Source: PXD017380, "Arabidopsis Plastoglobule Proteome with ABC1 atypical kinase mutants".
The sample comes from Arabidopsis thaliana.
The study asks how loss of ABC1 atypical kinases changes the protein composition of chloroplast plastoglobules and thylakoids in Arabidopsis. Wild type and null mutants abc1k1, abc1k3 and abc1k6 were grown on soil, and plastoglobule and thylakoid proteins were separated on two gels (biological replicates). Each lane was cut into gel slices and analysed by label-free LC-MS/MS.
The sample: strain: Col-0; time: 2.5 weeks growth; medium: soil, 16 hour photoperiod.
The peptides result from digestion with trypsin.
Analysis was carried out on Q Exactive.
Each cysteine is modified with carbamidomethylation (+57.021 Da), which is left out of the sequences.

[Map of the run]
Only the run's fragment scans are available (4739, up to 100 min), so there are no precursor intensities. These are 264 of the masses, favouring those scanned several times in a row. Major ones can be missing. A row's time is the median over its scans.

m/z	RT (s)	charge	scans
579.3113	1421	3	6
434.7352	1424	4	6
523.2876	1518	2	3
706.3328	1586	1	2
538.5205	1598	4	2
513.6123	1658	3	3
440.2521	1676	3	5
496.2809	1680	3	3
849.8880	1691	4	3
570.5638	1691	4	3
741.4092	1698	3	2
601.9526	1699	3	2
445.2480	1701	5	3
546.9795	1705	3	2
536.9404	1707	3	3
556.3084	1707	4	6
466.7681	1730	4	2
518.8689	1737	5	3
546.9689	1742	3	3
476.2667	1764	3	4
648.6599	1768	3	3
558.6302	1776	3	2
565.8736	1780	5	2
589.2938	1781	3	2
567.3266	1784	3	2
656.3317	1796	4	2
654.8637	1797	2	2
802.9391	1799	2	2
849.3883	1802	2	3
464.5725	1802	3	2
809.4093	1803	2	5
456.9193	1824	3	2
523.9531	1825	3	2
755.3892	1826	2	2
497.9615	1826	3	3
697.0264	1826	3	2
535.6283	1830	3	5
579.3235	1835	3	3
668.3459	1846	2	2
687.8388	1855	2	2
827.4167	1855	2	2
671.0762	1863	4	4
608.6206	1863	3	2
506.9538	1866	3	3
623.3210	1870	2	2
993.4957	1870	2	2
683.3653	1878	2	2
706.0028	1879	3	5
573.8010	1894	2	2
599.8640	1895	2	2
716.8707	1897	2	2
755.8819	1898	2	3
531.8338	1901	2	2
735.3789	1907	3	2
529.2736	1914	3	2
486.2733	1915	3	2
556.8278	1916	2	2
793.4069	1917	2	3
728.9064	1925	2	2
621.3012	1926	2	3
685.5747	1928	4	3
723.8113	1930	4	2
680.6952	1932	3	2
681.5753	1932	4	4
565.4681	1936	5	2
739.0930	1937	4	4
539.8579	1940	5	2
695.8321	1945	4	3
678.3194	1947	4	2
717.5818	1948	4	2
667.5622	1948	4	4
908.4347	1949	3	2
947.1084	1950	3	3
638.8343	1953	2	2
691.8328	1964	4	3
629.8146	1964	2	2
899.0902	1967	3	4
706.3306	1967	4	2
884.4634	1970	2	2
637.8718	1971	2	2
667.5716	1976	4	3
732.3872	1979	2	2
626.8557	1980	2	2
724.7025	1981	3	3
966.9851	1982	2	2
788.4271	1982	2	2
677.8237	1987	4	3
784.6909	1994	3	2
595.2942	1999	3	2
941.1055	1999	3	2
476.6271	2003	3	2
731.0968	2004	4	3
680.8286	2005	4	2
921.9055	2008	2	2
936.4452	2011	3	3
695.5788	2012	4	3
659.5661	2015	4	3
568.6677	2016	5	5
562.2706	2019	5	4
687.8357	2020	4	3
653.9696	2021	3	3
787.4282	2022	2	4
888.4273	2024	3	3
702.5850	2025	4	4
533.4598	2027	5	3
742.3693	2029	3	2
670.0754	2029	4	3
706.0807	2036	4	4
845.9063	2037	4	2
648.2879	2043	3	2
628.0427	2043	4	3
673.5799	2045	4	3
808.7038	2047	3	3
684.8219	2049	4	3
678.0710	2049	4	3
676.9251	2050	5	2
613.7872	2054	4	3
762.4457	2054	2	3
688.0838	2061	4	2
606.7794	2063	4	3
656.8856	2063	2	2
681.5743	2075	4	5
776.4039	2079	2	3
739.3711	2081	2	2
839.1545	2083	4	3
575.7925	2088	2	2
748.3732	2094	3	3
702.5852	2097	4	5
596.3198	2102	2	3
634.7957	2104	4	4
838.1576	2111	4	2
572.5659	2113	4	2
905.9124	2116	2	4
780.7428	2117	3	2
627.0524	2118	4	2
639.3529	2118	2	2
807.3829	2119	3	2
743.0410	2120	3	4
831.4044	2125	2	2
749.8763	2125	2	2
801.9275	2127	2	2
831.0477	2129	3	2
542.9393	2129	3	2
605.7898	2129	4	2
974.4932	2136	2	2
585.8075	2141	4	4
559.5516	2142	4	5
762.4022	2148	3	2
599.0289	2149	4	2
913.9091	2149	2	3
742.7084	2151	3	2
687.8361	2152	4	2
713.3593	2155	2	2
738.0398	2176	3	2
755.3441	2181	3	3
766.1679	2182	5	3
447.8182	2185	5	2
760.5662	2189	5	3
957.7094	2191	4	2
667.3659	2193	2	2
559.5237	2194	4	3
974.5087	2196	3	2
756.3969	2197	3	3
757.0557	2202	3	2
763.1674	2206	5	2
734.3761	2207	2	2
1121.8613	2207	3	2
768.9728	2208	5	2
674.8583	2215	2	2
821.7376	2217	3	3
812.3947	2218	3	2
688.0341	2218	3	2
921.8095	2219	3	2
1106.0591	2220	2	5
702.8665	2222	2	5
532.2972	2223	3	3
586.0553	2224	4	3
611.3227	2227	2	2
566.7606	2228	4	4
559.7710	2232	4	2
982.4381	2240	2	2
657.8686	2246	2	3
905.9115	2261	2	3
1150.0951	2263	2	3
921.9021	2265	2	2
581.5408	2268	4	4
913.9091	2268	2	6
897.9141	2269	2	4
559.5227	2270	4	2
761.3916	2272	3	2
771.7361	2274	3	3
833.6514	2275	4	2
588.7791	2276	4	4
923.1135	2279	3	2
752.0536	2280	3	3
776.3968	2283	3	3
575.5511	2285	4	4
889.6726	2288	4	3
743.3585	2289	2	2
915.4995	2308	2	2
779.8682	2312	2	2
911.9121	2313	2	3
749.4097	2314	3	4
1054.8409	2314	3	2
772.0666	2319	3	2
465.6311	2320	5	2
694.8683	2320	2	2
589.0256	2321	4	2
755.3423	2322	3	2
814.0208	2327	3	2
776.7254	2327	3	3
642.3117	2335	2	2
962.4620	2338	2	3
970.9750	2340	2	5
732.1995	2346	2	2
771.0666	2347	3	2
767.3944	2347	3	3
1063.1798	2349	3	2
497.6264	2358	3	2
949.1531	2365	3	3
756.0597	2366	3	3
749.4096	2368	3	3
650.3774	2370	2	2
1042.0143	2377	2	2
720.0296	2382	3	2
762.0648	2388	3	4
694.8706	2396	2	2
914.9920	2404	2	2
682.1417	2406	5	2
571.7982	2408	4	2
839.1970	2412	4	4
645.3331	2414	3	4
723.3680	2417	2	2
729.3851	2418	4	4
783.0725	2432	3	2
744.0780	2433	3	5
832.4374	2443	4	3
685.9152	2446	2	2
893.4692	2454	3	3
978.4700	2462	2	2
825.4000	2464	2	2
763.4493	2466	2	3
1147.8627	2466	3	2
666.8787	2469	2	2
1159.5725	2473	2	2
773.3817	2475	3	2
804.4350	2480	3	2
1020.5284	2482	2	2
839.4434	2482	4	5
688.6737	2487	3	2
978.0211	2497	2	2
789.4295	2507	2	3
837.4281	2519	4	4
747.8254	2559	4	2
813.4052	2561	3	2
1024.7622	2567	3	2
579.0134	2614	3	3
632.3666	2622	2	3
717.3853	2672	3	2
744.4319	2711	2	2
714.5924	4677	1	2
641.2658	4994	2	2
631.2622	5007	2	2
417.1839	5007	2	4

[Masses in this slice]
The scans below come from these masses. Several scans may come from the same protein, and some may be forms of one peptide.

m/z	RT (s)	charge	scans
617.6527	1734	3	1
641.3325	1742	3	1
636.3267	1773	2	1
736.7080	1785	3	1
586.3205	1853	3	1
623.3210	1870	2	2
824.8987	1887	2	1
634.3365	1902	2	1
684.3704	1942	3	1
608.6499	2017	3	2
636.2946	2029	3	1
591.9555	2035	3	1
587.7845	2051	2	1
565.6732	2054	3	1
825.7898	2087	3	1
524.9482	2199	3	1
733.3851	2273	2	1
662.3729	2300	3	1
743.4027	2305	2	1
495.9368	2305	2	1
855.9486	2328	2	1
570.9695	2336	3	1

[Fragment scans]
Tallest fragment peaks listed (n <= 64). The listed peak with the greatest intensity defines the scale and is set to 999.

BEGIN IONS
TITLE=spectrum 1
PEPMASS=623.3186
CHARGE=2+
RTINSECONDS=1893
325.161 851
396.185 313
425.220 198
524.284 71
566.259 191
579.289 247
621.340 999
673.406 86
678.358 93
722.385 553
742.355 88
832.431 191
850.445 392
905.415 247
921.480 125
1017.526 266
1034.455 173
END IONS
Assigned peaks: b4+ (396.185) | y3+ (425.220) | y4+ (524.284) | y5+ (621.340) | y6+ (722.385) | y7-H2O+ (832.431) | y7+ (850.445) | y8+ (921.480)
Peptide: (pyro)-QVNAQTPVSYR
Confidence in the match: 99%
Source protein: Carboxyl-terminal-processing peptidase 1, chloroplastic (CTPA1, F4KHG6)

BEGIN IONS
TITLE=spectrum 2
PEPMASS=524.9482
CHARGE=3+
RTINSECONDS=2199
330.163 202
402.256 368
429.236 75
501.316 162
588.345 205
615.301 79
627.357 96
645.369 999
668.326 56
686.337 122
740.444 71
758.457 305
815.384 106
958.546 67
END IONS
Assigned peaks: b3+ (330.163) | b4+ (429.236) | y4+ (501.316) | y5+ (588.345) | b6+ (615.301) | y6-H2O+ (627.357) | y6+ (645.369) | b7-H2O+ (668.326) | b7+ (686.337) | y7-H2O+ (740.444) | y7+ (758.457) | b8+ (815.384) | y9+ (958.546)
Peptide: TDLVGEAELGSVVQR
Confidence in the match: 99%
Source protein: CobW C-terminal domain-containing protein (At1g80480, A0A654ESB2)

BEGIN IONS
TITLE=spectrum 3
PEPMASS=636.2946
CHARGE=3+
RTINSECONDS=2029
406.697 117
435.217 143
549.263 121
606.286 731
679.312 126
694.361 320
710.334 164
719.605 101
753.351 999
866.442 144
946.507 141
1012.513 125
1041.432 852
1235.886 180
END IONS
Assigned peaks: y5+ (435.217) | y6+ (549.263) | y7+ (606.286) | b6+ (710.334) | y8+ (753.351) | y9+ (866.442) | b9+ (1041.432)
Peptide: VHAECITDDIFGNSSGGK
Confidence in the match: 90%
Source protein: Monofunctional riboflavin biosynthesis protein RIBA 2, chloroplastic (RIBA2, Q6NLQ7)

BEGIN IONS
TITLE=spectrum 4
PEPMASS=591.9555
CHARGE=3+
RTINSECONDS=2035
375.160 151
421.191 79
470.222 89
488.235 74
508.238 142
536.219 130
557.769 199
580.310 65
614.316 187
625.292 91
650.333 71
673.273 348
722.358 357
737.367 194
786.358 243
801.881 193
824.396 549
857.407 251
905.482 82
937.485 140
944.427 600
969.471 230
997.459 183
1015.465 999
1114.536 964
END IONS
Assigned peaks: y3+ (421.191) | y9++ (508.238) | y4+ (536.219) | y10++ (557.769) | y11++ (614.316) | y5+ (673.273) | y13++ (722.358) | y6+ (786.358) | y7+ (857.407) | y8+ (944.427) | y9-H2O+ (997.459) | y9+ (1015.465) | y10+ (1114.536)
Peptide: TASASEIVASALHDNCK
Confidence in the match: 99%
Source protein: Carboxyl-terminal-processing peptidase 1, chloroplastic (CTPA1, F4KHG6)

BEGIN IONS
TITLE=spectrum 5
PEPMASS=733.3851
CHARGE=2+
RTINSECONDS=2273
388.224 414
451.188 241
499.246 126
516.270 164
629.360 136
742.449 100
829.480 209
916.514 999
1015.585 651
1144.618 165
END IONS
Assigned peaks: y4+ (388.224) | b4+ (451.188) | y5-NH3+ (499.246) | y5+ (516.270) | y6+ (629.360) | y7+ (742.449) | y8+ (829.480) | y9+ (916.514) | y10+ (1015.585) | y11+ (1144.618)
Peptide: SSFEVSSLLQGPSK
Confidence in the match: 99%
Source protein: Carboxyl-terminal-processing peptidase 1, chloroplastic (CTPA1, F4KHG6)

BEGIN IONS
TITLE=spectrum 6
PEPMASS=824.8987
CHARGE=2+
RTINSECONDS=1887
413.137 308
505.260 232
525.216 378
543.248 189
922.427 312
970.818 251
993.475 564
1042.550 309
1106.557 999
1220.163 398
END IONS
Assigned peaks: b4-NH3+ (413.137) | y5+ (505.260) | b5+ (543.248) | y9+ (922.427) | y10+ (993.475) | y11+ (1106.557)
Peptide: QGDEILAVNGM(ox)DVSGK
Confidence in the match: 90%
Source protein: Carboxyl-terminal-processing peptidase 1, chloroplastic (CTPA1, F4KHG6)

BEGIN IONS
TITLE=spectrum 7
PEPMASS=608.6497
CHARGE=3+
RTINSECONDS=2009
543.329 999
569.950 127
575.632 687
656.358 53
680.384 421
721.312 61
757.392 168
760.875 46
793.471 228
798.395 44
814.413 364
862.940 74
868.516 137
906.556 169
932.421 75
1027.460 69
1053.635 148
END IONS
Assigned peaks: y5+ (543.329) | y15+++ (575.632) | y11++ (656.358) | y6+ (680.384) | y13++ (757.392) | y7+ (793.471) | y14++ (814.413) | y15++ (862.940) | y8+ (906.556) | y9+ (1053.635)
Peptide: VPNSDEEFLLHPATVR
Confidence in the match: 99%
Source protein: Fe-S cluster assembly factor HCF101, chloroplastic (HCF101, Q6STH5)

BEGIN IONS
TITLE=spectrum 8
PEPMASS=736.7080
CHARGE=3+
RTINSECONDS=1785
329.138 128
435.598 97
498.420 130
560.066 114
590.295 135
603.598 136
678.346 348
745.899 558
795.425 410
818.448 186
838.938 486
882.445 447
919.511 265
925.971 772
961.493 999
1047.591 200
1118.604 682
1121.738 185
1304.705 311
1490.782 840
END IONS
Assigned peaks: y15++ (795.425) | y16++ (838.938) | y17++ (882.445) | y8+ (919.511) | y18++ (925.971) | y19++ (961.493) | y10+ (1118.604) | y12+ (1304.705) | y14+ (1490.782)
Peptide: SAQASSSVGESVAQTSEKDVLK
Confidence in the match: 90%
Source protein: Fe-S cluster assembly factor HCF101, chloroplastic (HCF101, Q6STH5)

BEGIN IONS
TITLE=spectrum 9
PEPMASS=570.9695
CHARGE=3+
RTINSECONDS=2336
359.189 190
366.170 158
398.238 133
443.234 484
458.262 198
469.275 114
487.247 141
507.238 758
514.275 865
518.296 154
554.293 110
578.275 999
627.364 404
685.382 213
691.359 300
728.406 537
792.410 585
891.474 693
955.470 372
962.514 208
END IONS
Assigned peaks: b4+ (359.189) | b5+ (458.262) | y5+ (507.238) | y6-CH4SO+ (514.275) | b6-H2O+ (554.293) | y6+ (578.275) | y7-CH4SO+ (627.364) | b7+ (685.382) | y7+ (691.359) | y8-CH4SO+ (728.406) | y8+ (792.410) | y9-CH4SO+ (891.474) | y9+ (955.470) | y10-CH4SO+ (962.514)
Peptide: STVAVNLAYTLAGM(ox)GAR
Confidence in the match: 99%
Source protein: Fe-S cluster assembly factor HCF101, chloroplastic (HCF101, Q6STH5)

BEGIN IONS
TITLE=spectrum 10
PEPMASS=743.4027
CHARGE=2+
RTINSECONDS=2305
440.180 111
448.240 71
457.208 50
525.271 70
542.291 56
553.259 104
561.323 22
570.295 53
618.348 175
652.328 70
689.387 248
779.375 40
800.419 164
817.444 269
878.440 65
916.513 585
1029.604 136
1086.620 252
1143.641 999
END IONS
Assigned peaks: b5-NH3+ (440.180) | y4+ (448.240) | b5+ (457.208) | a6+ (542.291) | b6-NH3+ (553.259) | y5+ (561.323) | b6+ (570.295) | y6+ (618.348) | b7-NH3+ (652.328) | y7+ (689.387) | y8-NH3+ (800.419) | y8+ (817.444) | y9+ (916.513) | y10+ (1029.604) | y11+ (1086.620) | y12+ (1143.641)
Peptide: DNLGGLVQAGIETAK
Confidence in the match: 99%
Source protein: Carboxyl-terminal-processing peptidase 1, chloroplastic (CTPA1, F4KHG6)

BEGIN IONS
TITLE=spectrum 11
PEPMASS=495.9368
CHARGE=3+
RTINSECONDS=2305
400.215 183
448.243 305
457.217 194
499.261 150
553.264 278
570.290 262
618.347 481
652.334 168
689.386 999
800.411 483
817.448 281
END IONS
The same neutral mass as scan 10, at another charge and at about the same time. The peaks in common include that scan's b6+, y4+, y6+, y7+ and y8+.
Assigned peaks: y4+ (448.243) | b6-NH3+ (553.264) | b6+ (570.290) | y6+ (618.347) | b7-NH3+ (652.334) | y7+ (689.386) | y8-NH3+ (800.411) | y8+ (817.448)
Peptide: DNLGGLVQAGIETAK
Confidence in the match: 90%
Source protein: Carboxyl-terminal-processing peptidase 1, chloroplastic (CTPA1, F4KHG6)

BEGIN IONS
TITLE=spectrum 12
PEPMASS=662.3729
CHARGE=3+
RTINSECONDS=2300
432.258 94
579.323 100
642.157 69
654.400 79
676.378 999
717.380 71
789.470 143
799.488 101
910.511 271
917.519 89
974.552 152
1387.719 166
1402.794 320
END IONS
Assigned peaks: y4+ (432.258) | y5+ (579.323) | int PAKPIF (654.400) | y6+ (676.378) | y7+ (789.470) | y8+ (917.519) | y9+ (974.552) | y13+ (1402.794)
Peptide: SAQPAKPIFAGQLPFGLSR
Confidence in the match: 90%
Source protein: Fe-S cluster assembly factor HCF101, chloroplastic (HCF101, Q6STH5)

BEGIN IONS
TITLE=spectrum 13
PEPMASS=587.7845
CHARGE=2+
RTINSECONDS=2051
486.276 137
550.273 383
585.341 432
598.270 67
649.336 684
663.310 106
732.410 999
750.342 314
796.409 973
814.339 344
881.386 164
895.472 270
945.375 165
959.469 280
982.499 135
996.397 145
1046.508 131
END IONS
Assigned peaks: y4+ (550.273) | y5-CH4SO+ (585.341) | y5+ (649.336) | y6-CH4SO+ (732.410) | y6+ (796.409) | y7-CH4SO+ (895.472) | y7+ (959.469) | y8+ (1046.508)
Peptide: GASYFVM(ox)DLR
Confidence in the match: 99%
Source protein: Carboxyl-terminal-processing peptidase 1, chloroplastic (CTPA1, F4KHG6)

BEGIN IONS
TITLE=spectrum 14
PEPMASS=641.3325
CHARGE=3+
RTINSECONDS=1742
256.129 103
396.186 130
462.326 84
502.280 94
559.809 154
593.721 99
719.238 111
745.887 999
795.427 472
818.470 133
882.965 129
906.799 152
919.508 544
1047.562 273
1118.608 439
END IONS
Against scan 8, the neutral mass is about 286.13 Da lighter. Shared peaks include scan 8's y8+, y10+ and y15++.
Assigned peaks: y10++ (559.809) | y14++ (745.887) | y15++ (795.427) | y7+ (818.470) | y8+ (919.508) | y9+ (1047.562) | y10+ (1118.608)
Peptide: ASSSVGESVAQTSEKDVLK
Confidence in the match: 90%
Source protein: Fe-S cluster assembly factor HCF101, chloroplastic (HCF101, Q6STH5)

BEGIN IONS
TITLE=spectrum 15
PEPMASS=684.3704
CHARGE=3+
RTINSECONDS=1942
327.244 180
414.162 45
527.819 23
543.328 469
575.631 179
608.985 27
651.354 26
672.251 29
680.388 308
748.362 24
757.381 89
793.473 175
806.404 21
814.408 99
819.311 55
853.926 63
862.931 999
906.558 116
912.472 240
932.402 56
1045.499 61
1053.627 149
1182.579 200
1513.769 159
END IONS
Against scan 7, the neutral mass is about 227.16 Da heavier. Recurring here: scan 7's y6+, y7+, y8+, y9+, y13++, y14++, y15++ and y15+++.
Assigned peaks: b3+ (327.244) | int PNSD (414.162) | y5+ (543.328) | y15+++ (575.631) | y17+++ (651.354) | int PNSDEE (672.251) | y6+ (680.388) | y13++ (757.381) | y7+ (793.473) | y14++ (814.408) | y15-H2O++ (853.926) | y15++ (862.931) | y8+ (906.558) | y16++ (912.472) | y9+ (1053.627) | y13+ (1513.769)
Peptide: VKVPNSDEEFLLHPATVR
Confidence in the match: 99%
Source protein: Fe-S cluster assembly factor HCF101, chloroplastic (HCF101, Q6STH5)

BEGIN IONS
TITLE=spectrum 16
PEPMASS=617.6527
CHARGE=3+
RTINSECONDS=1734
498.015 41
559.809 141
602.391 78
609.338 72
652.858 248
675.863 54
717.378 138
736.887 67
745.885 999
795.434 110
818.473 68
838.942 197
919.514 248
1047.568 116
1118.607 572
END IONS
Relative to scan 14, this peptide measures about 71.04 Da lighter. The peaks in common include scan 14's y7+, y8+, y9+, y10+, y10++, y14++ and y15++.
Assigned peaks: y10++ (559.809) | y5+ (602.391) | y11++ (609.338) | y12++ (652.858) | y13++ (717.378) | y14-H2O++ (736.887) | y14++ (745.885) | y15++ (795.434) | y7+ (818.473) | y16++ (838.942) | y8+ (919.514) | y9+ (1047.568) | y10+ (1118.607)
Peptide: SSSVGESVAQTSEKDVLK
Confidence in the match: 99%
Source protein: Fe-S cluster assembly factor HCF101, chloroplastic (HCF101, Q6STH5)

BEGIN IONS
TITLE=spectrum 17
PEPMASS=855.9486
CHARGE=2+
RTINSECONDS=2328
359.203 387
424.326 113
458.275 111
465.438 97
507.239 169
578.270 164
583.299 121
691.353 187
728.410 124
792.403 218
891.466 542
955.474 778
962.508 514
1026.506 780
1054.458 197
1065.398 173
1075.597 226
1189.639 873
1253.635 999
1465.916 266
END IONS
Same neutral mass as scan 9, in a different charge state and at about the same time. The peaks in common include scan 9's y5+, y6+, y7+, y8+ and y9+.
Assigned peaks: y5+ (507.239) | y6+ (578.270) | y7+ (691.353) | y8-CH4SO+ (728.410) | y8+ (792.403) | y9-CH4SO+ (891.466) | y9+ (955.474) | y10-CH4SO+ (962.508) | y10+ (1026.506) | y11-CH4SO+ (1075.597) | y12-CH4SO+ (1189.639) | y12+ (1253.635)
Peptide: STVAVNLAYTLAGM(ox)GAR
Confidence in the match: 90%
Source protein: Fe-S cluster assembly factor HCF101, chloroplastic (HCF101, Q6STH5)

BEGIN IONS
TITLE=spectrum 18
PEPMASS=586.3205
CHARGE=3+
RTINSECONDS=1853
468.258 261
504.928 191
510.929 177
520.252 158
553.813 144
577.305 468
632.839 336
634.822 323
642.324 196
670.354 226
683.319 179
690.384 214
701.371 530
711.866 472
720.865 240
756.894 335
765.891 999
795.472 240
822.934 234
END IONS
Assigned peaks: y13+++ (510.929) | b9++ (577.305) | y11++ (632.839) | b10++ (634.822) | b11++ (670.354) | y12++ (701.371) | b12-H2O++ (711.866) | b12++ (720.865) | y13-H2O++ (756.894) | y13++ (765.891)
Peptide: ILEHYRPPFDATAVK
Confidence in the match: 99%
Source protein: Glutamyl-tRNA(Gln) amidotransferase subunit A, chloroplastic/mitochondrial (GATA, Q9LI77)

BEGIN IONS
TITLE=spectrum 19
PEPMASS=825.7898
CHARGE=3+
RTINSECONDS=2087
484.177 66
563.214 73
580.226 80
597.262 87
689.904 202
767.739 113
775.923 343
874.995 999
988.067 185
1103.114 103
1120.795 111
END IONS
Assigned peaks: b5-NH3+ (484.177) | b6-NH3+ (597.262) | y12++ (689.904) | y14++ (775.923) | y16++ (874.995) | y18++ (988.067)
Peptide: GNTNNIIVVGDVANVRPTIQQPR
Confidence in the match: 60%
Source protein: Phosphoglucan phosphatase LSF1, chloroplastic (LSF1, F4J117), if the peptide is right

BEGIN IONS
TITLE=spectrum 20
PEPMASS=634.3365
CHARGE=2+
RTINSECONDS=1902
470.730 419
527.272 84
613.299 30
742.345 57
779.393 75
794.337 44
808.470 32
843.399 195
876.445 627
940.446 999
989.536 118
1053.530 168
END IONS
Assigned peaks: y8++ (470.730) | y9++ (527.272) | y5+ (613.299) | y6+ (742.345) | y7-CH4SO+ (779.393) | y7+ (843.399) | y8-CH4SO+ (876.445) | y8+ (940.446) | y9-CH4SO+ (989.536) | y9+ (1053.530)
Peptide: TIIPTEYM(ox)GVK
Confidence in the match: 99%
Source protein: Fe-S cluster assembly factor HCF101, chloroplastic (HCF101, Q6STH5)

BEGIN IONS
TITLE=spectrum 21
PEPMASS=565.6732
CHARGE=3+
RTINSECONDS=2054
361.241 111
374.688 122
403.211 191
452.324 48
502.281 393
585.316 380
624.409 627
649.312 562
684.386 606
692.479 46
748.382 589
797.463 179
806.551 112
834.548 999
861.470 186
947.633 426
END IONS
Assigned peaks: y6++ (374.688) | y3+ (403.211) | b4+ (452.324) | y4+ (502.281) | y5-CH4SO+ (585.316) | b6+ (624.409) | y5+ (649.312) | y6-CH4SO+ (684.386) | y6+ (748.382) | y7-CH4SO+ (797.463) | a8+ (806.551) | b8+ (834.548) | y7+ (861.470) | b9+ (947.633)
Peptide: KPLITAPLIVM(ox)VNNR
Confidence in the match: 99%
Source protein: Carboxyl-terminal-processing peptidase 1, chloroplastic (CTPA1, F4KHG6)

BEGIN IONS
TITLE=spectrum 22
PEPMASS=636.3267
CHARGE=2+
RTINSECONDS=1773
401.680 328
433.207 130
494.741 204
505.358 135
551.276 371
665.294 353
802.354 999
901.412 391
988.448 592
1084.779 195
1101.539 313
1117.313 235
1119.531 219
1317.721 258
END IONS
Assigned peaks: y6++ (401.680) | y3+ (433.207) | y9++ (551.276) | y5+ (665.294) | y6+ (802.354) | y7+ (901.412) | y8+ (988.448) | y9+ (1101.539)
Peptide: GLLSVHTMEER
Confidence in the match: 99%
Source protein: CobW C-terminal domain-containing protein (At1g80480, A0A654ESB2)

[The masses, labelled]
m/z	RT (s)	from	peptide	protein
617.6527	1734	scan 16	SSSVGESVAQTSEKDVLK	HCF101
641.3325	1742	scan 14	ASSSVGESVAQTSEKDVLK	HCF101
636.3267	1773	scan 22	GLLSVHTMEER	CobW C-terminal domain-containing protein (A0A654ESB2)
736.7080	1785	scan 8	SAQASSSVGESVAQTSEKDVLK	HCF101
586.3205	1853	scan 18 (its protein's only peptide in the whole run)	ILEHYRPPFDATAVK	GATA (rests on one peptide)
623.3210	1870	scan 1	(pyro)-QVNAQTPVSYR	CTPA1
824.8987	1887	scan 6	QGDEILAVNGM(ox)DVSGK	CTPA1
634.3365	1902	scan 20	TIIPTEYM(ox)GVK	HCF101
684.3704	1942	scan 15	VKVPNSDEEFLLHPATVR	HCF101
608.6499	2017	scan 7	VPNSDEEFLLHPATVR	HCF101
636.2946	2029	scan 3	VHAECITDDIFGNSSGGK	RIBA2
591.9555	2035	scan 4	TASASEIVASALHDNCK	CTPA1
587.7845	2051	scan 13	GASYFVM(ox)DLR	CTPA1
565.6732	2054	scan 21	KPLITAPLIVM(ox)VNNR	CTPA1
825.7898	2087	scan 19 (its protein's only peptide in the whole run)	GNTNNIIVVGDVANVRPTIQQPR (uncertain)	LSF1, if the peptide is right (rests on one peptide)
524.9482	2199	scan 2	TDLVGEAELGSVVQR	CobW C-terminal domain-containing protein (A0A654ESB2)
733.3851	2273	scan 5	SSFEVSSLLQGPSK	CTPA1
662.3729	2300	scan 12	SAQPAKPIFAGQLPFGLSR	HCF101
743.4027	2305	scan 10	DNLGGLVQAGIETAK	CTPA1
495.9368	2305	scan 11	DNLGGLVQAGIETAK	CTPA1
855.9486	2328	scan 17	STVAVNLAYTLAGM(ox)GAR	HCF101
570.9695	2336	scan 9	STVAVNLAYTLAGM(ox)GAR	HCF101

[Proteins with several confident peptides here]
- Scans 1, 4, 5, 6, 10, 11, 13 and 21: 7 peptides of Carboxyl-terminal-processing peptidase 1, chloroplastic (CTPA1, F4KHG6). These scans cover residues 234-263, 286-296, 334-358 and 386-417 of its 489 residues.
- Scans 2 and 22: 2 peptides of CobW C-terminal domain-containing protein (At1g80480, A0A654ESB2). These scans cover residues 251-265 and 385-395 of its 444 residues.
- Scans 7, 8, 9, 12, 14, 15, 16, 17 and 20: 8 peptides of Fe-S cluster assembly factor HCF101, chloroplastic (HCF101, Q6STH5). These scans cover residues 64-85, 156-174, 191-207, 239-249 and 441-458 of its 532 residues.